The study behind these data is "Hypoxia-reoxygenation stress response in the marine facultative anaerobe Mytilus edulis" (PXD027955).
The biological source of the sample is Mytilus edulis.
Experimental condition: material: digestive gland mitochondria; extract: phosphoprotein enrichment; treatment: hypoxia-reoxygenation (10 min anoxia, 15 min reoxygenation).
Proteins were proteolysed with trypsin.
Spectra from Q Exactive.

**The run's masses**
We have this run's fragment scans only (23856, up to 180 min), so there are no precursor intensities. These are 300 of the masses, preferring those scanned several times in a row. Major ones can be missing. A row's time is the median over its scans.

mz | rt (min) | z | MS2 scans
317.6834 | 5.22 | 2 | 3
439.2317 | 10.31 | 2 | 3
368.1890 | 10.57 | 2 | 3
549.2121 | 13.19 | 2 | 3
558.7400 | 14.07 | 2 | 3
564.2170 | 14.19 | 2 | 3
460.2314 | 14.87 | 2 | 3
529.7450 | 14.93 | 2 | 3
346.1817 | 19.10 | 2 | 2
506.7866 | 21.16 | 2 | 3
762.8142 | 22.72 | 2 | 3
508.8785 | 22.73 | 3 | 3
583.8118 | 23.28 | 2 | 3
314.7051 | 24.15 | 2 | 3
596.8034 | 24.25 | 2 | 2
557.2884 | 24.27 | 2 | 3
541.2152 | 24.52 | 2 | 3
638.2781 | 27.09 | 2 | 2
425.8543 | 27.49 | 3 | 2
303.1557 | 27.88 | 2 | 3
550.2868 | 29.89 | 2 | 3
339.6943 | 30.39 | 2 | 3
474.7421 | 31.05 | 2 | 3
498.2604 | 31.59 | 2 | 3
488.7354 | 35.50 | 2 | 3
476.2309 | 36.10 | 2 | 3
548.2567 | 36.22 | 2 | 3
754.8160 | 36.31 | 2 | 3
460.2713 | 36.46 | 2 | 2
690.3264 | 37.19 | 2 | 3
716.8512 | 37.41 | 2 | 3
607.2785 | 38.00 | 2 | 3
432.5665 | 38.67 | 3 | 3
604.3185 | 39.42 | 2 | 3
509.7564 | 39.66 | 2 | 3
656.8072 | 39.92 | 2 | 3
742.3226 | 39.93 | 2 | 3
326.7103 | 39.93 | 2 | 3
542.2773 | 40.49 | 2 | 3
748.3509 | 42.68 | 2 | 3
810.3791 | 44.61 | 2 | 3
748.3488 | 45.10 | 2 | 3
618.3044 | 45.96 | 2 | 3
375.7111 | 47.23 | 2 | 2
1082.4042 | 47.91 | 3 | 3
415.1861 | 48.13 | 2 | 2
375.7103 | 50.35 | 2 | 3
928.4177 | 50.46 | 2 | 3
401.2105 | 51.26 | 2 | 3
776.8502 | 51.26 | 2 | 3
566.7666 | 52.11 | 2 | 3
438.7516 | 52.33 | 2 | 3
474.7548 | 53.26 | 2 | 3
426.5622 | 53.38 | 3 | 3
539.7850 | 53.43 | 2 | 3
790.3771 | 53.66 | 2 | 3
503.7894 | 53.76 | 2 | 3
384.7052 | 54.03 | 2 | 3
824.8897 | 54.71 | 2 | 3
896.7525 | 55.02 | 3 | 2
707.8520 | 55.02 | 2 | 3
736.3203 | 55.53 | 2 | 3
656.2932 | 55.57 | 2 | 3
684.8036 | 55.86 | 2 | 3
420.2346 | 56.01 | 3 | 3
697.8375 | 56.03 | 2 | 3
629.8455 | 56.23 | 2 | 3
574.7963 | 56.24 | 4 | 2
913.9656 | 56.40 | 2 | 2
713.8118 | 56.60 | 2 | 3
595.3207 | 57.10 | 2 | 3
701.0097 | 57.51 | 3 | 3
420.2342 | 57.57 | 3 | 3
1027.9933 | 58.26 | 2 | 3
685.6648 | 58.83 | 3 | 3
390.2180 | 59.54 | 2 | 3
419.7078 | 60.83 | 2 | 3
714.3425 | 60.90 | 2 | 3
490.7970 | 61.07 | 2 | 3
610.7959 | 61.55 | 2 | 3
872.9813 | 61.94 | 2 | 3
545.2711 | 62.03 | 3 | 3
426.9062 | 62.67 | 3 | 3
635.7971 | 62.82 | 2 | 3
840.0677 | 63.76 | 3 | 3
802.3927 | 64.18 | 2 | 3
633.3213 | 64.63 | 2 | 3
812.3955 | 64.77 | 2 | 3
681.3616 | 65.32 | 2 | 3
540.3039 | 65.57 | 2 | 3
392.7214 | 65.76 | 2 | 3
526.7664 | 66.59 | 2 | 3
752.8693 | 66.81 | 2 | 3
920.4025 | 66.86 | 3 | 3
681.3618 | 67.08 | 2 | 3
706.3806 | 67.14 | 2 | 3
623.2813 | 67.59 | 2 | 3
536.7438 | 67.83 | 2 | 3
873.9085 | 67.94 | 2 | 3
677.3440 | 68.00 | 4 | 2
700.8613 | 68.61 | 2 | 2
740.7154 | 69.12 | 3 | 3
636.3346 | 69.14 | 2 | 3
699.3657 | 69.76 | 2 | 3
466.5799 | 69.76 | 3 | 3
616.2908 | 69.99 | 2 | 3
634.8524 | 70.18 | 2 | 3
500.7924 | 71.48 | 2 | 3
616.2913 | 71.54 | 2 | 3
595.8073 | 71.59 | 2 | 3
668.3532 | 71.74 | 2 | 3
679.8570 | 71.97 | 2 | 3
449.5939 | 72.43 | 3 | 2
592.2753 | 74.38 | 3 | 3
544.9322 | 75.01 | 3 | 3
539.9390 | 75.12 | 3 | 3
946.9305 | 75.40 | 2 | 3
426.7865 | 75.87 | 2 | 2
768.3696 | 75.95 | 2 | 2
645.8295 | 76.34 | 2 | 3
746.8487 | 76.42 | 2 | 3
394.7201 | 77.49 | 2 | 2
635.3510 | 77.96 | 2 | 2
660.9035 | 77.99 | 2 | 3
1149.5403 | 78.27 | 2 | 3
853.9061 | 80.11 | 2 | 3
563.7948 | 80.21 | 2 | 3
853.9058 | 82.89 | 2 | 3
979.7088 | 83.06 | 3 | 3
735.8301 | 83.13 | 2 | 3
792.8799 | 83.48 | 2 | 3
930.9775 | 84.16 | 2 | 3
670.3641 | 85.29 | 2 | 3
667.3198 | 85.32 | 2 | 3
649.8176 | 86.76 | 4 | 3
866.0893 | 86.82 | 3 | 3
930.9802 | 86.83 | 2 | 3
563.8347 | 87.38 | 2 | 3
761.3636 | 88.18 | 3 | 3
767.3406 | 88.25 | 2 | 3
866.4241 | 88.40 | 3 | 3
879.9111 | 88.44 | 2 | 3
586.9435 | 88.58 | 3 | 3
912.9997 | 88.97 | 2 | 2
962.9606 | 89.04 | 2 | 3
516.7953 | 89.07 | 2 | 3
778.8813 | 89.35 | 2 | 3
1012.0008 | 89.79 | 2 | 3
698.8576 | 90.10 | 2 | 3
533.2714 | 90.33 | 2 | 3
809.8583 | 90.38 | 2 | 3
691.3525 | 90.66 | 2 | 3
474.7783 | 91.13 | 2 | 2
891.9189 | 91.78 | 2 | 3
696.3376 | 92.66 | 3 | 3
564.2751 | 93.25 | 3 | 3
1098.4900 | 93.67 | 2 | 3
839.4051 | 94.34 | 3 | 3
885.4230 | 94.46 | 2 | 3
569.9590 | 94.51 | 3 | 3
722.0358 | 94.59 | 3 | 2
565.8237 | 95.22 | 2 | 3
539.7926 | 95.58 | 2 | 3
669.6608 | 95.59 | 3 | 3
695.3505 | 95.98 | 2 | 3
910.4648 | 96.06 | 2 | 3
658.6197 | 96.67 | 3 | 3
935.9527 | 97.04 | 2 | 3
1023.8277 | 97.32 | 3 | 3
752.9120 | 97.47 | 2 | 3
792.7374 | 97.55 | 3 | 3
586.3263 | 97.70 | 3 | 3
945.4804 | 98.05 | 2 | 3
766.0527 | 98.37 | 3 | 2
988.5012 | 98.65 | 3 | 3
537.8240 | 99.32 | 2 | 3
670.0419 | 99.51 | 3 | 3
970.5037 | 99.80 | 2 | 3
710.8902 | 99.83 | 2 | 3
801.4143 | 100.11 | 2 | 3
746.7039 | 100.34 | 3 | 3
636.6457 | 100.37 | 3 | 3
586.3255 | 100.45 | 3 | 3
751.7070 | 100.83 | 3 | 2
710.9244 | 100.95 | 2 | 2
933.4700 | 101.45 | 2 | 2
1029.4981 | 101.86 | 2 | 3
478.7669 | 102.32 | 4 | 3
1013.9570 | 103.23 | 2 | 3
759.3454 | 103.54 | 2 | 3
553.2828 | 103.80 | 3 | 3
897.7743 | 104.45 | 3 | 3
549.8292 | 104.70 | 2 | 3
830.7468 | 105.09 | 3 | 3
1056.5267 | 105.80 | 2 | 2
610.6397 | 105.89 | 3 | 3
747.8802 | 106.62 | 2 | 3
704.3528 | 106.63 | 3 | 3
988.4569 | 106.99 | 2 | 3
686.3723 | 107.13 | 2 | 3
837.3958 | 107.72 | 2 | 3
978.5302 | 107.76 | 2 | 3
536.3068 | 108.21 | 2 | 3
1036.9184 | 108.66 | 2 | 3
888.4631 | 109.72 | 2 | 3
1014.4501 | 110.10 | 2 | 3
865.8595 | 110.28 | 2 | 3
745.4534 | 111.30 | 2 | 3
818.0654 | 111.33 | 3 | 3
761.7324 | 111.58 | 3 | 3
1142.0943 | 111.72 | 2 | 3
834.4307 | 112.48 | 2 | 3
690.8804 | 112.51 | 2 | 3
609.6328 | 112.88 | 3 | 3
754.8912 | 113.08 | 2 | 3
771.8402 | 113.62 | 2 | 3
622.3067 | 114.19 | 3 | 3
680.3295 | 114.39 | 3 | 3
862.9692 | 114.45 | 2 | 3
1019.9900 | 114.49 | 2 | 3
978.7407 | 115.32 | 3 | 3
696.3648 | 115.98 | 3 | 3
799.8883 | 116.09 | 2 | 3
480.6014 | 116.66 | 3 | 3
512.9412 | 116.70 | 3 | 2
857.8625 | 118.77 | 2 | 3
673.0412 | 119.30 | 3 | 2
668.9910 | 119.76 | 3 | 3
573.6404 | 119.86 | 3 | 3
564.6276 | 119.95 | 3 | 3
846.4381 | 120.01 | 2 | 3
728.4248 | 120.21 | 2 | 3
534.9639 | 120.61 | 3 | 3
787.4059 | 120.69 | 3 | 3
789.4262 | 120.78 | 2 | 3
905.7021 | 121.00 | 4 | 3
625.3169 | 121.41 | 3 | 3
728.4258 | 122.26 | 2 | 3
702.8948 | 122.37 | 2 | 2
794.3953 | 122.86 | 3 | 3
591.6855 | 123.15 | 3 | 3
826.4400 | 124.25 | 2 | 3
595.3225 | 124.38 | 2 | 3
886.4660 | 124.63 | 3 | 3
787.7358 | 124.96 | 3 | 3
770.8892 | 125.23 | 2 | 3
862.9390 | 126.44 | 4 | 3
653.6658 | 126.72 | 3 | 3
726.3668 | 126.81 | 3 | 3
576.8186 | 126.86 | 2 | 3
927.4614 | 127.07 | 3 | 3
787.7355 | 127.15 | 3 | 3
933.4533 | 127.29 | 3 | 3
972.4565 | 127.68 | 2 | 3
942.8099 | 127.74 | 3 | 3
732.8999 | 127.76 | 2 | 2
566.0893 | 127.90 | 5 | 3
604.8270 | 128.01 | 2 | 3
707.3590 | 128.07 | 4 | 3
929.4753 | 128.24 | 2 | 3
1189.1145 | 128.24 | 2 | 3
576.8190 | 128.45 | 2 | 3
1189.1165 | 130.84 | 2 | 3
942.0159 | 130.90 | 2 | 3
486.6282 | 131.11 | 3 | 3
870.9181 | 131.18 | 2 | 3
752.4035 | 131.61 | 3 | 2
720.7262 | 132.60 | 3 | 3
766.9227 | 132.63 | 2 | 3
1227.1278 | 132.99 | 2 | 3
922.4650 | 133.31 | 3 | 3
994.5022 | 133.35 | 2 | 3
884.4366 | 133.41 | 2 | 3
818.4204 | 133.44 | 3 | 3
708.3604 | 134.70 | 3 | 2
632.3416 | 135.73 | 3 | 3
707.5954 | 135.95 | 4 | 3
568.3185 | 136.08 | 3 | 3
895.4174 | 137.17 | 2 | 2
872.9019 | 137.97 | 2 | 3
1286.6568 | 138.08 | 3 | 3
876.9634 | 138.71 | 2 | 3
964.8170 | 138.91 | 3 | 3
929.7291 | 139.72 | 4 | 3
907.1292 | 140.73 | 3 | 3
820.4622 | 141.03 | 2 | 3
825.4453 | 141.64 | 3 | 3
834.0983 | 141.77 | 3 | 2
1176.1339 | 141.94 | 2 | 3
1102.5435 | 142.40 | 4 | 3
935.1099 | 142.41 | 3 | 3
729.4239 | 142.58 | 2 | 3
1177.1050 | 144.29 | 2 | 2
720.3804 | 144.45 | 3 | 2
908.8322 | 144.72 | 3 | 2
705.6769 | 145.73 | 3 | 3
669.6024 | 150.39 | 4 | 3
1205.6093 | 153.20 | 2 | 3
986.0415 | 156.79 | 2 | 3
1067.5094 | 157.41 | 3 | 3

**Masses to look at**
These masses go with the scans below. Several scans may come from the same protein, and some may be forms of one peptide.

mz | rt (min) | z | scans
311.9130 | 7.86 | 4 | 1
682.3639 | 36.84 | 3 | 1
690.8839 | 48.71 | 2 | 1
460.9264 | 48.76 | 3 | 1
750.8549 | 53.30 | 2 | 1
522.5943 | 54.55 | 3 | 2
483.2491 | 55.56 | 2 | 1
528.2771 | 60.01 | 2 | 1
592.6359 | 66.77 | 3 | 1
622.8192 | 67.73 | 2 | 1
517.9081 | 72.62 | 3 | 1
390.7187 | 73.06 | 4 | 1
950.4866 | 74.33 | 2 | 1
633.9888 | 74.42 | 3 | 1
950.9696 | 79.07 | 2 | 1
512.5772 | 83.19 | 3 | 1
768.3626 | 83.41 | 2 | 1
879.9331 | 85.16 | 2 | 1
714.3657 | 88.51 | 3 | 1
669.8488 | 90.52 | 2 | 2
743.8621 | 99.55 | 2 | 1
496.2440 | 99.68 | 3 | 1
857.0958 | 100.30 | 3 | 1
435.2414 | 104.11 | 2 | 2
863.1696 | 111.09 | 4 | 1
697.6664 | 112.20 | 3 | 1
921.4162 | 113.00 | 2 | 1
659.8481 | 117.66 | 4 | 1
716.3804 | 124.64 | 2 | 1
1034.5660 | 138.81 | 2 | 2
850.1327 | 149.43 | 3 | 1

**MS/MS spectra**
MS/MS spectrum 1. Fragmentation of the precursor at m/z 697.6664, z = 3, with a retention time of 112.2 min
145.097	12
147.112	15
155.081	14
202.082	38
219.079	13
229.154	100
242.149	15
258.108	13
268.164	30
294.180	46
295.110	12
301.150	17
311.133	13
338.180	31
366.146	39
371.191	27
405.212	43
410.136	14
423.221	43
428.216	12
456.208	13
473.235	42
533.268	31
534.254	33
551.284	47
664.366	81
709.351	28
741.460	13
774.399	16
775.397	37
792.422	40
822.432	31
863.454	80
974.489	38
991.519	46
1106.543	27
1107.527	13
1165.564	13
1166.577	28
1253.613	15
ID: ATSNVFAM[+15.9949]FDQAQIQEFK (confident)
Protein: EF-hand domain-containing protein (MEDL_49627, A0A8S3TTY2)
Fragment matches: 147.112 is y1, 294.180 is y2, 423.221 is y3, 551.284 is y4, 664.366 is y5, 792.422 is y6, 863.454 is y7, 991.519 is y8, 1106.543 is y9, 1253.613 is y10, 473.235 is b5, 405.212 is y3-H2O, 533.268 is y4-H2O, 534.254 is y4-NH3, 775.397 is y6-NH3, 974.489 is y8-NH3, 155.081 is b2-H2O, 456.208 is b5-NH3, 145.097 is a2, 202.082 is internal SN, 219.079 is internal AM[+15.9949], 242.149 is internal QI, 258.108 is internal QE, 295.110 is internal M[+15.9949]F, 301.150 is internal SNV, 366.146 is internal FAM[+15.9949], 371.191 is internal IQE, 410.136 is internal M[+15.9949]FD

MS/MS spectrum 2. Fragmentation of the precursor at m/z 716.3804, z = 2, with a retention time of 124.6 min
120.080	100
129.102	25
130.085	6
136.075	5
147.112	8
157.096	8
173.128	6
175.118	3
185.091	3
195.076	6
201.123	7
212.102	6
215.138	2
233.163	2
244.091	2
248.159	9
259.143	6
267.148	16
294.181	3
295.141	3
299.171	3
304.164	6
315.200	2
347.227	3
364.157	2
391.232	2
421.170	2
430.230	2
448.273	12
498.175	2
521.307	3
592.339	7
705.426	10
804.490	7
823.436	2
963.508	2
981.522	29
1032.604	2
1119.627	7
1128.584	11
ID: GVFFGTDFITVTK (confident)
Protein: NFU1 iron-sulfur cluster scaffold homolog, mitochondrial (MEDL_25145, A0A8S3RXF6)
Fragment matches: 147.112 is y1, 248.159 is y2, 347.227 is y3, 448.273 is y4, 981.522 is y9, 1128.584 is y10, 157.096 is b2, 304.164 is b3, 130.085 is y1-NH3, 963.508 is y9-H2O, 129.102 is a2, 173.128 is internal TV-CO, 201.123 is internal TV, 215.138 is internal IT, 267.148 is internal FF-CO, 295.141 is internal FF, 421.170 is internal FGTD, 120.080 is immonium F

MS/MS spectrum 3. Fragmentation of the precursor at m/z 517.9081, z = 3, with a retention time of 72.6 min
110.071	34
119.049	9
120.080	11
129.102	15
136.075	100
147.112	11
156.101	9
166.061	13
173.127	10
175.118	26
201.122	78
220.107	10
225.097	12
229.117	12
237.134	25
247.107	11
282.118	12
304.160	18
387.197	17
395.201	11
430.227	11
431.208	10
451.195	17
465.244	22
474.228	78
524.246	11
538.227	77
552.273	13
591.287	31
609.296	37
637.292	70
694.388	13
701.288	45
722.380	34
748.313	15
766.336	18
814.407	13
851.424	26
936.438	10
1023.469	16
ID: DIVHSGLEYSM[+15.9949]ER (confident)
Protein: glutamate dehydrogenase [NAD(P)(+)] (MEDL_31120, A0A8S3SAR2)
Fragment matches: 175.118 is y1, 304.160 is y2, 451.195 is y3, 538.227 is y4, 701.288 is y5, 229.117 is b2, 465.244 is b4, 552.273 is b5, 609.296 is b6, 722.380 is b7, 851.424 is b8, 387.197 is y3-CH4SO, 474.228 is y4-CH4SO, 637.292 is y5-CH4SO, 766.336 is y6-CH4SO, 936.438 is y8-CH4SO, 1023.469 is y9-CH4SO, 591.287 is b6-H2O, 201.122 is a2, 694.388 is a7, 225.097 is internal HS, 237.134 is internal VH, 282.118 is internal HSG, 395.201 is internal HSGL, 110.071 is immonium H, 136.075 is immonium Y

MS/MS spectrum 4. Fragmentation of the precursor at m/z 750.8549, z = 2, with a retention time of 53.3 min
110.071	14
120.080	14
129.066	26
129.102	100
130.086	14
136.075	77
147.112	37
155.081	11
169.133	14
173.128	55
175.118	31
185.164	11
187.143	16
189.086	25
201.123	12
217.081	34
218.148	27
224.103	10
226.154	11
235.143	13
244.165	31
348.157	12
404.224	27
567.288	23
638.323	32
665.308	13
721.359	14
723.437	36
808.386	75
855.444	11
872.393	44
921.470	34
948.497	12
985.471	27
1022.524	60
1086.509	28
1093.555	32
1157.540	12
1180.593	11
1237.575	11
ID: AGAGSATLSM[+15.9949]AYAASR (probable)
Protein: Malate dehydrogenase (MEDL_62809, A0A8S3V8F3)
Fragment matches: 175.118 is y1, 404.224 is y4, 567.288 is y5, 638.323 is y6, 872.393 is y8, 985.471 is y9, 1086.509 is y10, 1157.540 is y11, 129.066 is b2, 721.359 is y7-CH4SO, 808.386 is y8-CH4SO, 921.470 is y9-CH4SO, 1022.524 is y10-CH4SO, 1093.555 is y11-CH4SO, 1180.593 is y12-CH4SO, 348.157 is internal LSM[+15.9949], 136.075 is immonium Y

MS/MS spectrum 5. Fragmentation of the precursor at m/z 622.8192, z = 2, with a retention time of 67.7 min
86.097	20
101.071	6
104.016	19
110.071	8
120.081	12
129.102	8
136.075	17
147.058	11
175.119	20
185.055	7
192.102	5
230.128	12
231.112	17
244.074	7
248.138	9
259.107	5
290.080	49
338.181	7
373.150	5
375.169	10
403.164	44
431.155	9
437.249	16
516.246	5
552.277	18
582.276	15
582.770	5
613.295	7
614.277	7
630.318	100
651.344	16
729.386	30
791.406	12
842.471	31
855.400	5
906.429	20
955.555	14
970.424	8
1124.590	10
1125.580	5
ID: C[+71.0371]DILVPAASER (likely)
Protein: glutamate dehydrogenase [NAD(P)(+)] (MEDL_31120, A0A8S3SAR2), if the peptide is right
Fragment matches: 175.119 is y1, 630.318 is y6, 729.386 is y7, 842.471 is y8, 955.555 is y9, 290.080 is b2, 403.164 is b3, 516.246 is b4, 613.295 is y6-NH3, 147.058 is a1, 375.169 is a3, 86.097 is immonium L/I

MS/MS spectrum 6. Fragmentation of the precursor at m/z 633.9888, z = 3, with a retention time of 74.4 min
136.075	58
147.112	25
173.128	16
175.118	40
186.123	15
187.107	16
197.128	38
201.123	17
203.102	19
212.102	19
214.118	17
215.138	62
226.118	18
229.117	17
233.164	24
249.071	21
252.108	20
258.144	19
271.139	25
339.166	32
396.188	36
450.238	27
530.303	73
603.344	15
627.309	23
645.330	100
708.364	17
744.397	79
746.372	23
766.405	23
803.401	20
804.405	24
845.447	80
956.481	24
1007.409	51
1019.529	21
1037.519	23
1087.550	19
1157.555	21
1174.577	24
ID: EINGVNVSNQTVDNLQR (confident)
Protein: Peripheral plasma membrane protein CASK (MEDL_45082, A0A8S3TPR1)
Fragment matches: 175.118 is y1, 530.303 is y4, 645.330 is y5, 744.397 is y6, 845.447 is y7, 1087.550 is y9, 1174.577 is y10, 627.309 is b6, 956.481 is y8-NH3, 1157.555 is y10-NH3, 339.166 is b3-H2O, 396.188 is b4-H2O, 708.364 is b7-H2O, 215.138 is a2, 173.128 is internal TV-CO, 186.123 is internal VN-CO, 187.107 is internal VS, 201.123 is internal TV, 214.118 is internal VN, 271.139 is internal NGV

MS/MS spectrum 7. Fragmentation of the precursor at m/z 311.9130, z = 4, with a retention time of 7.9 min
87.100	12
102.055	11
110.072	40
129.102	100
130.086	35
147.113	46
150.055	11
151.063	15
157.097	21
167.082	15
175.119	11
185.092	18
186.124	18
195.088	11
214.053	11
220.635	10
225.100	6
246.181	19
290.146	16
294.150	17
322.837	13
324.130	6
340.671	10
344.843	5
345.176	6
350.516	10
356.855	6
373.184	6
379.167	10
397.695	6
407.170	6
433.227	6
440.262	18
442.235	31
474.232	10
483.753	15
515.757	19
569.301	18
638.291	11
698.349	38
ID: ITM[+15.9949]GKEEGHVK (confident)
Protein: K Homology domain-containing protein (MEDL_6202, A0A8S3Q657)
Fragment matches: 147.113 is y1, 246.181 is y2, 440.262 is y4, 220.635 is y4^2+, 569.301 is y5, 698.349 is y6, 442.235 is y8^2+, 515.757 is y9^2+, 129.102 is y1-H2O, 130.086 is y1-NH3, 340.671 is y6-H2O^2+, 433.227 is y8-H2O^2+, 483.753 is y9-CH4SO^2+, 186.124 is internal GK, 195.088 is internal GH, 324.130 is internal EGH, 102.055 is immonium E, 110.072 is immonium H

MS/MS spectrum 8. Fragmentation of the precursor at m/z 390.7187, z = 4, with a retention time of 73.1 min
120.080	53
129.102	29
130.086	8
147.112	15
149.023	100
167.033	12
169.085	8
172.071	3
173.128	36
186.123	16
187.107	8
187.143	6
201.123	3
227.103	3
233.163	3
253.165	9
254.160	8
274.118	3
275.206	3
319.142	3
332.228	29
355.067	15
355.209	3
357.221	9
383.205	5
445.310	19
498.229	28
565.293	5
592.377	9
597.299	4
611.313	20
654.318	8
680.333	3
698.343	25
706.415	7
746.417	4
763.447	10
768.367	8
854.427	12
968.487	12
ID: SLRPEDVGNFIGKK (confident)
Protein: K Homology domain-containing protein (MEDL_6202, A0A8S3Q657)
Fragment matches: 147.112 is y1, 275.206 is y2, 332.228 is y3, 445.310 is y4, 592.377 is y5, 706.415 is y6, 763.447 is y7, 201.123 is b2, 357.221 is b3, 698.343 is b6, 854.427 is b8, 968.487 is b9, 129.102 is y1-H2O, 130.086 is y1-NH3, 746.417 is y7-NH3, 680.333 is b6-H2O, 173.128 is a2, 172.071 is internal GN, 186.123 is internal GK, 227.103 is internal PE, 254.160 is internal RP, 498.229 is internal RPED, 120.080 is immonium F

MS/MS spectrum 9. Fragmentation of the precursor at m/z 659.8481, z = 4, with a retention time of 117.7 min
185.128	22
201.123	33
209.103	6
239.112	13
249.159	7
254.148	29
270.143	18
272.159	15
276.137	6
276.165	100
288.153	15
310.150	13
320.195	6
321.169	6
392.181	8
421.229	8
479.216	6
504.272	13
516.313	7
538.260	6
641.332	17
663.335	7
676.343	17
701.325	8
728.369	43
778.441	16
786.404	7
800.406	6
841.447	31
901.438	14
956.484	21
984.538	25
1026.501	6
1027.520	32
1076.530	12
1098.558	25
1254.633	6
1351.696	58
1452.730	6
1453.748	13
ID: IASLSLYDIAHTPGVAADLSHIDTR (confident)
Protein: Malate dehydrogenase (MEDL_62809, A0A8S3V8F3)
Fragment matches: 276.165 is y2, 504.272 is y4, 641.332 is y5, 321.169 is y5^2+, 728.369 is y6, 841.447 is y7, 421.229 is y7^2+, 956.484 is y8, 1027.520 is y9, 1098.558 is y10, 1254.633 is y12, 1351.696 is y13, 676.343 is y13^2+, 1452.730 is y14, 1026.501 is y19^2+, 185.128 is b2, 272.159 is b3, 786.404 is y15-H2O^2+, 254.148 is b3-H2O, 201.123 is internal SL, 209.103 is internal AH, 239.112 is internal HT, 270.143 is internal SLS-H2O, 288.153 is internal SLS, 310.150 is internal AHT, 392.181 is internal LYD

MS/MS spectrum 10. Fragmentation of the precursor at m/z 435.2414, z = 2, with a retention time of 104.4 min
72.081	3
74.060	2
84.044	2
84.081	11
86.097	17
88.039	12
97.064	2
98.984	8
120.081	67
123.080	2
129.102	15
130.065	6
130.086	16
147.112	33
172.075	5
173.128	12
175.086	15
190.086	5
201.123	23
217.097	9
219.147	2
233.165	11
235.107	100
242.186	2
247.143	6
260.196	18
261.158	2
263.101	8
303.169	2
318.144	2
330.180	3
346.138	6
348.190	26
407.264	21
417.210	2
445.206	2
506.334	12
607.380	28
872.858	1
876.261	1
ID: DFTVFIK (probable)
Fragment matches: 147.112 is y1, 260.196 is y2, 407.264 is y3, 506.334 is y4, 607.380 is y5, 263.101 is b2, 129.102 is y1-H2O, 130.086 is y1-NH3, 242.186 is y2-H2O, 346.138 is b3-H2O, 445.206 is b4-H2O, 88.039 is a1, 235.107 is a2, 173.128 is internal TV-CO, 201.123 is internal TV, 219.147 is internal VF-CO, 233.165 is internal FI-CO, 247.143 is internal VF, 261.158 is internal FI, 330.180 is internal FTV-H2O, 348.190 is internal FTV, 72.081 is immonium V, 74.060 is immonium T, 84.081 is immonium K-NH3, 86.097 is immonium L/I, 120.081 is immonium F

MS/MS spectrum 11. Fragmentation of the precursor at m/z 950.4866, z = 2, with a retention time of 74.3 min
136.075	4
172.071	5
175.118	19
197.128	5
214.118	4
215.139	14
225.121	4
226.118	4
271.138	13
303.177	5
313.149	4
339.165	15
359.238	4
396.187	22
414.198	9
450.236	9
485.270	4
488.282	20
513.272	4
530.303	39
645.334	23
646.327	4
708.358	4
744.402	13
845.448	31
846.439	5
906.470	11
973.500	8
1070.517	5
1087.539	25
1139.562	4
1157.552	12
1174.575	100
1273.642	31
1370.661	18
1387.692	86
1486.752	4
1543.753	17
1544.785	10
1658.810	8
Same neutral mass as scan 6, in a different charge state and at about the same time. Shared peaks include that scan's y1, y4, y5, y6, y7, y9 and y10.
ID: EINGVNVSNQTVDNLQR (probable)
Protein: Peripheral plasma membrane protein CASK (MEDL_45082, A0A8S3TPR1)
Fragment matches: 175.118 is y1, 303.177 is y2, 530.303 is y4, 645.334 is y5, 744.402 is y6, 845.448 is y7, 973.500 is y8, 1087.539 is y9, 1174.575 is y10, 1273.642 is y11, 1387.692 is y12, 1486.752 is y13, 1543.753 is y14, 414.198 is b4, 513.272 is b5, 1370.661 is b13, 1070.517 is y9-NH3, 1157.552 is y10-NH3, 225.121 is b2-H2O, 339.165 is b3-H2O, 396.187 is b4-H2O, 708.358 is b7-H2O, 215.139 is a2, 485.270 is a5, 172.071 is internal NG, 214.118 is internal VN, 271.138 is internal NGV

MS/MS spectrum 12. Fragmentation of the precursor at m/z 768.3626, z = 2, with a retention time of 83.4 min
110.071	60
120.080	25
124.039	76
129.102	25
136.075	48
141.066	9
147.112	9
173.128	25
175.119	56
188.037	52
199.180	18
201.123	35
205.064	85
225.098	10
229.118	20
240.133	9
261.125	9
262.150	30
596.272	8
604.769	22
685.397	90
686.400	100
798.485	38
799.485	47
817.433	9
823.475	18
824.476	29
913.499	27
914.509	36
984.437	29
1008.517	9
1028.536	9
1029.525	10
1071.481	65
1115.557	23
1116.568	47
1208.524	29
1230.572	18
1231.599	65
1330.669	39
ID: DIVHSGLEYSMER (probable)
Protein: glutamate dehydrogenase [NAD(P)(+)] (MEDL_31120, A0A8S3SAR2)
Fragment matches: 175.119 is y1, 984.437 is y8, 1071.481 is y9, 1208.524 is y10, 604.769 is y10^2+, 229.118 is b2, 201.123 is a2, 110.071 is immonium H, 136.075 is immonium Y

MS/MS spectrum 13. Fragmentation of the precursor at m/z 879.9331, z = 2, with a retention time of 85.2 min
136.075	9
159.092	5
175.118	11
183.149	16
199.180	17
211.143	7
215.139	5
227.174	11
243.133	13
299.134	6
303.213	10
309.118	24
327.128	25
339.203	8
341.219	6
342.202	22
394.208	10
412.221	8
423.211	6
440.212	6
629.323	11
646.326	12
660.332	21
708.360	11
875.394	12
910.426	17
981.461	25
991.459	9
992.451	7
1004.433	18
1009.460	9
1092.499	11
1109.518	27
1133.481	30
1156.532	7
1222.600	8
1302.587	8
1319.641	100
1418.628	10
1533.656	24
ID: [-17.0265]-QGGTIPIQASDEFEKR (confident)
Protein: glutamate dehydrogenase [NAD(P)(+)] (MEDL_31120, A0A8S3SAR2)
Fragment matches: 175.118 is y1, 303.213 is y2, 708.360 is y5, 910.426 is y7, 981.461 is y8, 1109.518 is y9, 1222.600 is y10, 1319.641 is y11, 660.332 is y11^2+, 327.128 is b4, 440.212 is b5, 1092.499 is y9-NH3, 309.118 is b4-H2O, 299.134 is a4, 183.149 is internal IP-CO, 211.143 is internal IP, 215.139 is internal TI, 339.203 is internal PIQ
Likely also present: IIDVWEENDQQQSR (2+), giving 227.174 is b2, 342.202 is b3, 646.326 is y5, 875.394 is y7, 1004.433 is y8, 1133.481 is y9, 1418.628 is y11, 1533.656 is y12

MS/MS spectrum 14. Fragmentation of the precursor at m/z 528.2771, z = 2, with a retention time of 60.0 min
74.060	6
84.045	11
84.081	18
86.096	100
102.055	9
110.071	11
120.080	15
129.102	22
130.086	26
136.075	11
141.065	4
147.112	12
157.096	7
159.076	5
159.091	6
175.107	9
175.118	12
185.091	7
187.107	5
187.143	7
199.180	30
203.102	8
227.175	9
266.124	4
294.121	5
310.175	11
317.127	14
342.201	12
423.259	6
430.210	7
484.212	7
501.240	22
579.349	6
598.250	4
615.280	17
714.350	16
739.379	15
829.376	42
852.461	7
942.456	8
ID: LLDVNPNDR (confident)
Protein: Peripheral plasma membrane protein CASK (MEDL_45082, A0A8S3TPR1)
Fragment matches: 175.118 is y1, 501.240 is y4, 615.280 is y5, 714.350 is y6, 829.376 is y7, 942.456 is y8, 227.175 is b2, 342.201 is b3, 484.212 is y4-NH3, 598.250 is y5-NH3, 423.259 is b4-H2O, 199.180 is a2, 86.096 is immonium L/I

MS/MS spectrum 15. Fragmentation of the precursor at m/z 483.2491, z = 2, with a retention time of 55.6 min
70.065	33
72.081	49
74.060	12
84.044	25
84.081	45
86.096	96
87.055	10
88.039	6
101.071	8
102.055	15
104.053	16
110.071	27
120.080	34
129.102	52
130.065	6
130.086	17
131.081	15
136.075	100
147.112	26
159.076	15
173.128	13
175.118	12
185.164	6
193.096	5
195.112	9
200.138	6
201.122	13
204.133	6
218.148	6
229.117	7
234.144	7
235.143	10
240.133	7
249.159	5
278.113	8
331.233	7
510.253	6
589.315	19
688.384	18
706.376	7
ID: GGYVEELAK (confident)
Protein: Beta-hexosaminidase (MEDL_60357, A0A8S3UT24)
Fragment matches: 147.112 is y1, 218.148 is y2, 331.233 is y3, 589.315 is y5, 688.384 is y6, 278.113 is b3, 129.102 is y1-H2O, 130.086 is y1-NH3, 200.138 is y2-H2O, 201.122 is y2-NH3, 87.055 is a2, 229.117 is internal VE, 72.081 is immonium V, 84.044 is immonium E-H2O, 84.081 is immonium K-NH3, 86.096 is immonium L/I, 102.055 is immonium E, 136.075 is immonium Y

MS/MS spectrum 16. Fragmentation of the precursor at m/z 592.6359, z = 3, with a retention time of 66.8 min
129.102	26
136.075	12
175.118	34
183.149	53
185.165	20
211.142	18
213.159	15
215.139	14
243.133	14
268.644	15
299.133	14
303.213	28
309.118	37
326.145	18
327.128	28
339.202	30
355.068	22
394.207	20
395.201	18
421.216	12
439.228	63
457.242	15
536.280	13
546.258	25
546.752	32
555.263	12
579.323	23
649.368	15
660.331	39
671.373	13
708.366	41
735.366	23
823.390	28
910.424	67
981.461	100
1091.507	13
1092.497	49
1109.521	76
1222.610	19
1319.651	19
Relative to scan 13, this peptide measures about 17.03 Da heavier. Shared peaks include that scan's y2, y5, y7, y8, y9, y10, y11 and y11^2+. Moved by the same mass: that scan's b5 to 457.242.
ID: QGGTIPIQASDEFEKR (confident)
Protein: glutamate dehydrogenase [NAD(P)(+)] (MEDL_31120, A0A8S3SAR2)
Fragment matches: 175.118 is y1, 303.213 is y2, 579.323 is y4, 708.366 is y5, 823.390 is y6, 910.424 is y7, 981.461 is y8, 1109.521 is y9, 555.263 is y9^2+, 1222.610 is y10, 1319.651 is y11, 660.331 is y11^2+, 457.242 is b5, 1091.507 is y9-H2O, 1092.497 is y9-NH3, 546.258 is y9-H2O^2+, 546.752 is y9-NH3^2+, 326.145 is b4-H2O, 327.128 is b4-NH3, 439.228 is b5-H2O, 536.280 is b6-H2O, 649.368 is b7-H2O, 183.149 is internal IP-CO, 211.142 is internal IP, 215.139 is internal TI, 339.202 is internal PIQ

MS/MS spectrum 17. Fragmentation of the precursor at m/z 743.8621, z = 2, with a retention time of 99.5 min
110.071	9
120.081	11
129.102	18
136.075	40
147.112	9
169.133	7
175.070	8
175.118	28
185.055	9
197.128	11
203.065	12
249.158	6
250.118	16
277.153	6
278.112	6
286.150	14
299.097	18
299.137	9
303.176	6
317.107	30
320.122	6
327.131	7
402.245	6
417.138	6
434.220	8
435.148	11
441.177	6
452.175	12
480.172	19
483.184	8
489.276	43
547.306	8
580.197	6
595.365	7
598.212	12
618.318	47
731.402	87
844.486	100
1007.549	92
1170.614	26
ID: DSNYYLLESVQR (confident)
Protein: glutamate dehydrogenase [NAD(P)(+)] (MEDL_31120, A0A8S3SAR2)
Fragment matches: 175.118 is y1, 303.176 is y2, 402.245 is y3, 489.276 is y4, 618.318 is y5, 731.402 is y6, 844.486 is y7, 1007.549 is y8, 1170.614 is y9, 203.065 is b2, 317.107 is b3, 480.172 is b4, 286.150 is y2-NH3, 185.055 is b2-H2O, 299.097 is b3-H2O, 175.070 is a2, 452.175 is a4, 249.158 is internal YL-CO, 250.118 is internal NY-CO, 277.153 is internal YL, 278.112 is internal NY, 299.137 is internal YY-CO, 327.131 is internal YY, 441.177 is internal NYY, 136.075 is immonium Y

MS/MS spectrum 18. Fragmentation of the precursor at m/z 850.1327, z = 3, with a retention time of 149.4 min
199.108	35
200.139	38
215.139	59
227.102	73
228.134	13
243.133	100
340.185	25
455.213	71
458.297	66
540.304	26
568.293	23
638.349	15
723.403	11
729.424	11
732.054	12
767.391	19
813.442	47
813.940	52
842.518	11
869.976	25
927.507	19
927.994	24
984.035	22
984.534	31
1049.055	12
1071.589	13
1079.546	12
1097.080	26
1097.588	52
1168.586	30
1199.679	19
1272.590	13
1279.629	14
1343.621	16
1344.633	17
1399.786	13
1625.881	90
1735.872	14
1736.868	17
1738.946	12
ID: LEIPEIDLPETVEEVLRDPTLK (confident)
Protein: DNAH (MEDL_740, A0A8S3PNA2)
Fragment matches: 458.297 is y4, 729.424 is y6, 842.518 is y7, 1199.679 is y10, 1399.786 is y12, 1625.881 is y14, 813.442 is y14^2+, 1738.946 is y15, 869.976 is y15^2+, 927.507 is y16^2+, 984.035 is y17^2+, 1097.080 is y19^2+, 243.133 is b2, 215.139 is a2, 199.108 is internal PT, 227.102 is internal PE, 340.185 is internal EIP, 455.213 is internal PEID, 568.293 is internal PEIDL, 813.940 is y14^2+ iso1, 984.534 is y17^2+ iso1, 1097.588 is y19^2+ iso1

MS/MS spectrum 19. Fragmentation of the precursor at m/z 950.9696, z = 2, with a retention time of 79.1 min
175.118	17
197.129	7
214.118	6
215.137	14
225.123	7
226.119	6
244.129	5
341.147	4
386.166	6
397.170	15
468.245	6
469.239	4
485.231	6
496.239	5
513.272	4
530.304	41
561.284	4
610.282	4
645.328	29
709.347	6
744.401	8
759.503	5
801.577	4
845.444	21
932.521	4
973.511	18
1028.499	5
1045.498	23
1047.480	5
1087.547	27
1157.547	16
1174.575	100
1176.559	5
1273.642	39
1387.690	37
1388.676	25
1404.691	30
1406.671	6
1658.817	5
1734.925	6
Against scan 11, this peptide measures about 0.97 Da heavier. Shared peaks include scan 11's y5, y6, y7, y8, y9, y10, y11 and y12.
ID: EIN[+0.9840]GVNVSNQTVDNLQR (confident)
Protein: Peripheral plasma membrane protein CASK (MEDL_45082, A0A8S3TPR1)
Fragment matches: 175.118 is y1, 530.304 is y4, 645.328 is y5, 744.401 is y6, 845.444 is y7, 973.511 is y8, 1087.547 is y9, 1174.575 is y10, 1273.642 is y11, 1387.690 is y12, 1658.817 is y15, 1157.547 is b11, 513.272 is y4-NH3, 225.123 is b2-H2O, 397.170 is b4-H2O, 496.239 is b5-H2O, 610.282 is b6-H2O, 709.347 is b7-H2O, 215.137 is a2, 214.118 is internal VN, 386.166 is internal N[+0.9840]GVN

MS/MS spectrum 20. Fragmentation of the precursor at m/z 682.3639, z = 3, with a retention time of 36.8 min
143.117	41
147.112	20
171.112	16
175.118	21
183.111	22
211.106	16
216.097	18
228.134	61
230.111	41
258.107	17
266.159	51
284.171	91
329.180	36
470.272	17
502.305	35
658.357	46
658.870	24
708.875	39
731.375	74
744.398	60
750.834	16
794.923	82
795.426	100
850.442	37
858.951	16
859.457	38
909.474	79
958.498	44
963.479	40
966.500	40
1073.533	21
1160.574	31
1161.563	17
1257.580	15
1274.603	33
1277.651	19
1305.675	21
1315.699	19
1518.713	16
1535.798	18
ID: INTQTATPVRPPPSDSVHK (confident)
Protein: Peripheral plasma membrane protein CASK (MEDL_45082, A0A8S3TPR1)
Fragment matches: 147.112 is y1, 284.171 is y2, 470.272 is y4, 963.479 is y9, 1315.699 is y12, 658.357 is y12^2+, 708.875 is y13^2+, 744.398 is y14^2+, 794.923 is y15^2+, 858.951 is y16^2+, 909.474 is y17^2+, 966.500 is y18^2+, 228.134 is b2, 329.180 is b3, 266.159 is y2-H2O, 850.442 is y16-NH3^2+, 211.106 is b2-NH3, 216.097 is internal NT, 230.111 is internal TQ, 795.426 is y15^2+ iso1

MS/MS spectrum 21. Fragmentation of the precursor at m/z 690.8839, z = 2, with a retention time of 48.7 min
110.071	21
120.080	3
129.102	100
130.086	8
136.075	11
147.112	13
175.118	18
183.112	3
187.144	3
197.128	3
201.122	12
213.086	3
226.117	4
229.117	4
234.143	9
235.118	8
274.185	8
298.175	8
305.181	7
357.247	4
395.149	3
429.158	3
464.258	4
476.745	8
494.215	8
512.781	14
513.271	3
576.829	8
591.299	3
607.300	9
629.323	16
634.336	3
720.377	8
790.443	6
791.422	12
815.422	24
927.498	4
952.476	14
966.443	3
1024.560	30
ID: DLKPHC[+57.0215]VLLASK (confident)
Protein: Peripheral plasma membrane protein CASK (MEDL_45082, A0A8S3TPR1)
Fragment matches: 147.112 is y1, 234.143 is y2, 305.181 is y3, 790.443 is y7, 927.498 is y8, 464.258 is y8^2+, 1024.560 is y9, 512.781 is y9^2+, 576.829 is y10^2+, 229.117 is b2, 129.102 is y1-H2O, 130.086 is y1-NH3, 201.122 is a2, 395.149 is internal PHC[+57.0215], 494.215 is internal PHC[+57.0215]V, 607.300 is internal PHC[+57.0215]VL, 110.071 is immonium H

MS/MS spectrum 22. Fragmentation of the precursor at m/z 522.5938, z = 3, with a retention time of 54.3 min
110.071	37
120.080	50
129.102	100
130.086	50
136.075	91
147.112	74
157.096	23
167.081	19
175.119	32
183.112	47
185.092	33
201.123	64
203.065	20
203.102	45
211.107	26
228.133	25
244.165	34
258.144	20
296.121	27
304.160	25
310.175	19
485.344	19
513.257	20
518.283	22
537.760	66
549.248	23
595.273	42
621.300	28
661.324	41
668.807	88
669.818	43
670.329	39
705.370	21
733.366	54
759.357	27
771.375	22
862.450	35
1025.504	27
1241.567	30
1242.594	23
ID: INPSEYSEKELEK (confident)
Protein: glutamate dehydrogenase [NAD(P)(+)] (MEDL_31120, A0A8S3SAR2)
Fragment matches: 147.112 is y1, 518.283 is y4, 862.450 is y7, 1025.504 is y8, 513.257 is y8^2+, 1241.567 is y10, 621.300 is y10^2+, 669.818 is y11^2+, 228.133 is b2, 129.102 is y1-H2O, 130.086 is y1-NH3, 258.144 is y2-H2O, 661.324 is y11-NH3^2+, 211.107 is b2-NH3, 136.075 is immonium Y

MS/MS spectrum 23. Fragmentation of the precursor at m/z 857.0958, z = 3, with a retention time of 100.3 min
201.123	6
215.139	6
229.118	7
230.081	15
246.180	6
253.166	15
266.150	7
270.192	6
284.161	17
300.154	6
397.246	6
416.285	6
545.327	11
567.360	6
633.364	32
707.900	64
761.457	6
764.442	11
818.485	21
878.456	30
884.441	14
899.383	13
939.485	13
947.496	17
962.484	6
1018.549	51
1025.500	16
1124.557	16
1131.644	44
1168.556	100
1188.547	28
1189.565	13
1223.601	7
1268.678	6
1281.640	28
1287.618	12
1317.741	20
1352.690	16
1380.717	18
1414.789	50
ID: IRPTVQEDGGDIVYM[+15.9949]GFEEGIVK as its M+1 isotope (confident)
Protein: NFU1 iron-sulfur cluster scaffold homolog, mitochondrial (MEDL_25145, A0A8S3RXF6)
Fragment matches: 246.180 is y2, 416.285 is y4, 545.327 is y5, 878.456 is y8, 1025.500 is y9, 1188.547 is y10, 1287.618 is y11, 270.192 is b2, 567.360 is b5, 939.485 is b8, 1168.556 is b11, 1281.640 is b12, 1380.717 is b13, 1124.557 is y10-CH4SO, 253.166 is b2-NH3, 300.154 is internal EGI

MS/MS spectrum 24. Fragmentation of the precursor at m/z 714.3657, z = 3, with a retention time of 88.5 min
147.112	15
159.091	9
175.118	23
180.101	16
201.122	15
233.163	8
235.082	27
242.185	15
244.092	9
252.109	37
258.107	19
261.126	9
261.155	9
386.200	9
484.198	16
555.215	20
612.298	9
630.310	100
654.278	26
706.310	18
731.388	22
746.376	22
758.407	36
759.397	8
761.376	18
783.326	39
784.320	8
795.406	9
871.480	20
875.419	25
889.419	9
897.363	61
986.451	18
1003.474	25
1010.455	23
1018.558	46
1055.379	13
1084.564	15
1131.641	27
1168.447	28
ID: NHSTDVENILFLKPEQEK (confident)
Protein: Eukaryotic peptide chain release factor subunit 1 (MEDL_37556, A0A8S3STS9)
Fragment matches: 147.112 is y1, 630.310 is y5, 758.407 is y6, 871.480 is y7, 1018.558 is y8, 1131.641 is y9, 252.109 is b2, 555.215 is b5, 654.278 is b6, 783.326 is b7, 897.363 is b8, 1010.455 is b9, 386.200 is y3-H2O, 612.298 is y5-H2O, 235.082 is b2-NH3, 242.185 is internal LK, 244.092 is internal EN, 258.107 is internal EQ

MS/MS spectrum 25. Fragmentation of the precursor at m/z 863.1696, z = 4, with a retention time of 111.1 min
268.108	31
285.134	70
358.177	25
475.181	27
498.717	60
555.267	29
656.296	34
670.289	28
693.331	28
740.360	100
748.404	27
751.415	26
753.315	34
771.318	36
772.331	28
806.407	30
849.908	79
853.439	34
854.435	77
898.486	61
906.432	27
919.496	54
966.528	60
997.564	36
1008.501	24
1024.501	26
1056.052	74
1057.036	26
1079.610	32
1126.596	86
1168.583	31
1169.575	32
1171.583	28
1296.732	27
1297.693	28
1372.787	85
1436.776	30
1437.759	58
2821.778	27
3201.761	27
ID: FHDFHSPQLDDPDFDAKPM[+15.9949]ILLIGQYSTGK as its M+1 isotope (probable)
Protein: EHD1 (MEDL_68841, A0A8S3VHX9)
Fragment matches: 555.267 is y5, 740.360 is y7, 853.439 is y8, 966.528 is y9, 1079.610 is y10, 1436.776 is y13, 285.134 is b2, 771.318 is b6, 498.717 is b8^2+, 670.289 is b11^2+, 1372.787 is y13-CH4SO, 753.315 is b6-H2O, 358.177 is internal PM[+15.9949]I, 475.181 is internal DPDF, 854.435 is y8 iso1

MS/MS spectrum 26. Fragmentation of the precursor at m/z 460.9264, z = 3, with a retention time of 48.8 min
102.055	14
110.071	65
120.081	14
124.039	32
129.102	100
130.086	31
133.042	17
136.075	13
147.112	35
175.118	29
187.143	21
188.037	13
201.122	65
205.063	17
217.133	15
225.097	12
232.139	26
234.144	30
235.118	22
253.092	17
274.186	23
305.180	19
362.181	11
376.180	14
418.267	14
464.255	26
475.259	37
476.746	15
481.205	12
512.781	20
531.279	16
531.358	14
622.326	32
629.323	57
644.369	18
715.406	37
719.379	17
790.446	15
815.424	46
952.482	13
Same neutral mass as scan 21, in a different charge state and at about the same time. Shared peaks include scan 21's y1, y2, y3, y7, y8^2+ and y9^2+.
ID: DLKPHC[+57.0215]VLLASK (confident)
Protein: Peripheral plasma membrane protein CASK (MEDL_45082, A0A8S3TPR1)
Fragment matches: 147.112 is y1, 234.144 is y2, 305.180 is y3, 418.267 is y4, 790.446 is y7, 464.255 is y8^2+, 512.781 is y9^2+, 376.180 is b6^2+, 129.102 is y1-H2O, 130.086 is y1-NH3, 201.122 is a2, 110.071 is immonium H, 133.042 is immonium C(cam)

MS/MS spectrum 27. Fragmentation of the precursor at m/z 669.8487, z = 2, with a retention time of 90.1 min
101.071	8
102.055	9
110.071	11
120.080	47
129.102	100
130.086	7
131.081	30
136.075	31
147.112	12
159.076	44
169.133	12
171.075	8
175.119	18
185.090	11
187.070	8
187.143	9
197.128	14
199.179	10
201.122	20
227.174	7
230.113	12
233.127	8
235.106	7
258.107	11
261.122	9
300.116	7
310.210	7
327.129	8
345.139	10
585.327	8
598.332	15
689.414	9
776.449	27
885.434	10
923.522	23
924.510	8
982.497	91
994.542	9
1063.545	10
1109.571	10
ID: SAADAFSSLQTIK (confident)
Protein: Sjoegren syndrome/scleroderma autoantigen 1 (MEDL_18236, A0A8S3R7M4)
Fragment matches: 147.112 is y1, 689.414 is y6, 776.449 is y7, 923.522 is y8, 1109.571 is y10, 159.076 is b2, 230.113 is b3, 345.139 is b4, 129.102 is y1-H2O, 130.086 is y1-NH3, 327.129 is b4-H2O, 131.081 is a2, 258.107 is internal AAD, 101.071 is immonium Q, 120.080 is immonium F

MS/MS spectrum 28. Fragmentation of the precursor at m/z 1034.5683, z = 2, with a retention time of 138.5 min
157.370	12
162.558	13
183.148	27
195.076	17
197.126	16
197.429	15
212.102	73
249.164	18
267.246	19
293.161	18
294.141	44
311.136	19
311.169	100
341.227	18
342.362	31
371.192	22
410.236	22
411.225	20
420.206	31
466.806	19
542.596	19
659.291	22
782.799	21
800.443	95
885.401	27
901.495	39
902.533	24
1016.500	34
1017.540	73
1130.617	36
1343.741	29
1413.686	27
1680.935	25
ID: NPVVDSLTIIDTPGILSGEK (probable)
Protein: EHD1 (MEDL_68841, A0A8S3VHX9)
Fragment matches: 420.206 is y4, 800.443 is y8, 901.495 is y9, 1343.741 is y13, 212.102 is b2, 311.169 is b3, 410.236 is b4, 195.076 is b2-NH3, 293.161 is b3-H2O, 294.141 is b3-NH3, 197.126 is internal PV

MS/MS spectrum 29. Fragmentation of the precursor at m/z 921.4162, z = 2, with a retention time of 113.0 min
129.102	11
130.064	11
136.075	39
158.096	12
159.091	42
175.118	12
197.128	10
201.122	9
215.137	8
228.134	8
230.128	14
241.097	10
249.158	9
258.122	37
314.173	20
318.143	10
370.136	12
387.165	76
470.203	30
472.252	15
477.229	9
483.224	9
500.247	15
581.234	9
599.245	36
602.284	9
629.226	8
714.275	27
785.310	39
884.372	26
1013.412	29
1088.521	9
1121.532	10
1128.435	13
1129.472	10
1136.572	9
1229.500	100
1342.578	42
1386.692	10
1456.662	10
ID: WAELITDEVADEC[+57.0215]YK (confident)
Protein: K Homology domain-containing protein (MEDL_6202, A0A8S3Q657)
Fragment matches: 470.203 is y3, 599.245 is y4, 714.275 is y5, 785.310 is y6, 884.372 is y7, 1013.412 is y8, 1128.435 is y9, 1229.500 is y10, 1342.578 is y11, 258.122 is b2, 387.165 is b3, 500.247 is b4, 129.102 is y1-H2O, 581.234 is y4-H2O, 230.128 is a2, 472.252 is a4, 197.128 is internal IT-H2O, 215.137 is internal IT, 136.075 is immonium Y, 159.091 is immonium W

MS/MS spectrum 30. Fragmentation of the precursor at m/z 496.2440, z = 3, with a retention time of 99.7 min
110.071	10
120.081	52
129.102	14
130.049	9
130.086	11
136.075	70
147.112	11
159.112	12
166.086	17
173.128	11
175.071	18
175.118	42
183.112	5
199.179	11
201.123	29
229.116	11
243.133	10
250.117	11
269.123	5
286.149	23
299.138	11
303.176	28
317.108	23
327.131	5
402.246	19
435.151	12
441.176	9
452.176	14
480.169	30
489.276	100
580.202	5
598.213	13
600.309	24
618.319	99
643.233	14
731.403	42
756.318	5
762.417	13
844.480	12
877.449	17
Same neutral mass as scan 17, in a different charge state and at about the same time. Recurring here: scan 17's b4, y1, y2, y3, y4, y5, y6 and y7.
ID: DSNYYLLESVQR (confident)
Protein: glutamate dehydrogenase [NAD(P)(+)] (MEDL_31120, A0A8S3SAR2)
Fragment matches: 175.118 is y1, 303.176 is y2, 402.246 is y3, 489.276 is y4, 618.319 is y5, 731.403 is y6, 844.480 is y7, 317.108 is b3, 480.169 is b4, 643.233 is b5, 756.318 is b6, 286.149 is y2-NH3, 600.309 is y5-H2O, 175.071 is a2, 452.176 is a4, 243.133 is internal LE, 299.138 is internal YY-CO, 327.131 is internal YY, 441.176 is internal NYY, 136.075 is immonium Y

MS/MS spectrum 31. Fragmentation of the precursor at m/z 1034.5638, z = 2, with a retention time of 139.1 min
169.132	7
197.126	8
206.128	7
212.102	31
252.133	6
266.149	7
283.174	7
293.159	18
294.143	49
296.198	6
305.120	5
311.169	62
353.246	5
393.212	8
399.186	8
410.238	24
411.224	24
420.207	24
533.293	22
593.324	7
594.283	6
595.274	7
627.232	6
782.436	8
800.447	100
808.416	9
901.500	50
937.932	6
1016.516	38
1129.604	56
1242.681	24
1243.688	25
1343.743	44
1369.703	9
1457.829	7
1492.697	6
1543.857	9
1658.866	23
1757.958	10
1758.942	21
Same precursor as scan 28. Shared peaks include scan 28's b2, b3, b4, y4, y8, y9 and y13.
ID: NPVVDSLTIIDTPGILSGEK (confident)
Protein: EHD1 (MEDL_68841, A0A8S3VHX9)
Fragment matches: 420.207 is y4, 533.293 is y5, 800.447 is y8, 901.500 is y9, 1016.516 is y10, 1129.604 is y11, 1242.681 is y12, 1343.743 is y13, 1543.857 is y15, 1658.866 is y16, 1757.958 is y17, 212.102 is b2, 311.169 is b3, 410.238 is b4, 782.436 is y8-H2O, 293.159 is b3-H2O, 294.143 is b3-NH3, 393.212 is b4-NH3, 594.283 is b6-H2O, 595.274 is b6-NH3, 808.416 is b8-H2O, 283.174 is a3, 169.132 is internal PV-CO, 197.126 is internal PV, 296.198 is internal PVV, 411.224 is internal PVVD, 1243.688 is y12 iso1

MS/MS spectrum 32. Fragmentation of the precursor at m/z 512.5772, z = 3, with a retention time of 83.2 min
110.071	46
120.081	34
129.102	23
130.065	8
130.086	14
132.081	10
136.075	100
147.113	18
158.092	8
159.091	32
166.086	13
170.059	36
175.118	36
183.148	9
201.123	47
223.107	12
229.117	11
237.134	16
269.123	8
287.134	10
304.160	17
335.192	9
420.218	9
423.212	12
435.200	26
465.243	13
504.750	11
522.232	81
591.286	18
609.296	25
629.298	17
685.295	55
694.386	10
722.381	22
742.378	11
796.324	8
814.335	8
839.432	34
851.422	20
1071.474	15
Same neutral mass as scan 12, in a different charge state and at about the same time. Shared peaks include that scan's b2, y1 and y9.
ID: DIVHSGLEYSMER (confident)
Protein: glutamate dehydrogenase [NAD(P)(+)] (MEDL_31120, A0A8S3SAR2)
Fragment matches: 175.118 is y1, 304.160 is y2, 435.200 is y3, 522.232 is y4, 685.295 is y5, 814.335 is y6, 1071.474 is y9, 229.117 is b2, 465.243 is b4, 609.296 is b6, 722.381 is b7, 851.422 is b8, 158.092 is y1-NH3, 287.134 is y2-NH3, 796.324 is y6-H2O, 591.286 is b6-H2O, 201.123 is a2, 694.386 is a7, 237.134 is internal VH, 110.071 is immonium H, 136.075 is immonium Y

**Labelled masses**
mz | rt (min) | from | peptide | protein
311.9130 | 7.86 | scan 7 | ITM[+15.9949]GKEEGHVK | K Homology domain-containing protein (A0A8S3Q657)
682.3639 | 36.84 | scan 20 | INTQTATPVRPPPSDSVHK | Peripheral plasma membrane protein CASK (A0A8S3TPR1)
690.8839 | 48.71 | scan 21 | DLKPHC[+57.0215]VLLASK | Peripheral plasma membrane protein CASK (A0A8S3TPR1)
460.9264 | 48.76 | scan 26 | DLKPHC[+57.0215]VLLASK | Peripheral plasma membrane protein CASK (A0A8S3TPR1)
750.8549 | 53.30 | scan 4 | AGAGSATLSM[+15.9949]AYAASR | Malate dehydrogenase (A0A8S3V8F3)
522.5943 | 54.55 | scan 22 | INPSEYSEKELEK | glutamate dehydrogenase [NAD(P)(+)] (A0A8S3SAR2)
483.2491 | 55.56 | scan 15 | GGYVEELAK | Beta-hexosaminidase (A0A8S3UT24)
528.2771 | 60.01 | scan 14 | LLDVNPNDR | Peripheral plasma membrane protein CASK (A0A8S3TPR1)
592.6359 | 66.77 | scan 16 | QGGTIPIQASDEFEKR | glutamate dehydrogenase [NAD(P)(+)] (A0A8S3SAR2)
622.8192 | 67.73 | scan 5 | C[+71.0371]DILVPAASER (uncertain) | glutamate dehydrogenase [NAD(P)(+)] (A0A8S3SAR2), if the peptide is right
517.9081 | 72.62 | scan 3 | DIVHSGLEYSM[+15.9949]ER | glutamate dehydrogenase [NAD(P)(+)] (A0A8S3SAR2)
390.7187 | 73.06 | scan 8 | SLRPEDVGNFIGKK | K Homology domain-containing protein (A0A8S3Q657)
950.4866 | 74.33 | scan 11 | EINGVNVSNQTVDNLQR | Peripheral plasma membrane protein CASK (A0A8S3TPR1)
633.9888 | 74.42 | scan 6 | EINGVNVSNQTVDNLQR | Peripheral plasma membrane protein CASK (A0A8S3TPR1)
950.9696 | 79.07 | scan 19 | EIN[+0.9840]GVNVSNQTVDNLQR | Peripheral plasma membrane protein CASK (A0A8S3TPR1)
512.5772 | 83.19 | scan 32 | DIVHSGLEYSMER | glutamate dehydrogenase [NAD(P)(+)] (A0A8S3SAR2)
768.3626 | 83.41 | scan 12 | DIVHSGLEYSMER | glutamate dehydrogenase [NAD(P)(+)] (A0A8S3SAR2)
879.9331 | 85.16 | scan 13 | [-17.0265]-QGGTIPIQASDEFEKR | glutamate dehydrogenase [NAD(P)(+)] (A0A8S3SAR2)
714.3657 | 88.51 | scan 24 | NHSTDVENILFLKPEQEK | Eukaryotic peptide chain release factor subunit 1 (A0A8S3STS9)
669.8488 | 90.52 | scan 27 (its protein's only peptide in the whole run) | SAADAFSSLQTIK | Sjoegren syndrome/scleroderma autoantigen 1 (A0A8S3R7M4) (rests on one peptide)
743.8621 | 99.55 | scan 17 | DSNYYLLESVQR | glutamate dehydrogenase [NAD(P)(+)] (A0A8S3SAR2)
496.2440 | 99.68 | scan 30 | DSNYYLLESVQR | glutamate dehydrogenase [NAD(P)(+)] (A0A8S3SAR2)
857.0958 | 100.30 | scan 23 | IRPTVQEDGGDIVYM[+15.9949]GFEEGIVK as its M+1 isotope | NFU1 iron-sulfur cluster scaffold homolog, mitochondrial (A0A8S3RXF6)
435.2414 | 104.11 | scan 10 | DFTVFIK | -
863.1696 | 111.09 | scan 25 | FHDFHSPQLDDPDFDAKPM[+15.9949]ILLIGQYSTGK as its M+1 isotope | EHD1 (A0A8S3VHX9)
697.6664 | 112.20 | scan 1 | ATSNVFAM[+15.9949]FDQAQIQEFK | EF-hand domain-containing protein (A0A8S3TTY2)
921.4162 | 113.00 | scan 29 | WAELITDEVADEC[+57.0215]YK | K Homology domain-containing protein (A0A8S3Q657)
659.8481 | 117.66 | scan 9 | IASLSLYDIAHTPGVAADLSHIDTR | Malate dehydrogenase (A0A8S3V8F3)
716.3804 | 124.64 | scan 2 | GVFFGTDFITVTK | NFU1 iron-sulfur cluster scaffold homolog, mitochondrial (A0A8S3RXF6)
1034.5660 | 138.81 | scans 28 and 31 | NPVVDSLTIIDTPGILSGEK | EHD1 (A0A8S3VHX9)
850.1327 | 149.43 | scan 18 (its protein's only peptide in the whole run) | LEIPEIDLPETVEEVLRDPTLK | DNAH (A0A8S3PNA2) (rests on one peptide)

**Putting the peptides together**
- Scans 2 and 23: 2 peptides of NFU1 iron-sulfur cluster scaffold homolog, mitochondrial (MEDL_25145, A0A8S3RXF6). These scans cover residues 115-127 and 186-208 of its 271 residues.
- Scans 3, 12, 13, 16, 17, 22, 30 and 32: 4 peptides of glutamate dehydrogenase [NAD(P)(+)] (MEDL_31120, A0A8S3SAR2). These scans cover residues 164-176, 459-470, 479-494 and 502-514 of its 556 residues. Scan 5 may belong here too.
- Scans 4 and 9: 2 peptides of Malate dehydrogenase (MEDL_62809, A0A8S3V8F3). These scans cover residues 54-78 and 228-243 of its 323 residues.
- Scans 6, 11, 14, 19, 20, 21 and 26: 4 peptides of Peripheral plasma membrane protein CASK (MEDL_45082, A0A8S3TPR1). These scans cover residues 189-200, 303-311, 427-445 and 578-594 of its 887 residues.
- Scans 7, 8 and 29: 3 peptides of K Homology domain-containing protein (MEDL_6202, A0A8S3Q657). These scans cover residues 76-90, 185-198 and 214-224 of its 310 residues.
- Scans 25, 28 and 31: 2 peptides of EHD1 (MEDL_68841, A0A8S3VHX9). These scans cover residues 40-69 and 141-160 of its 325 residues.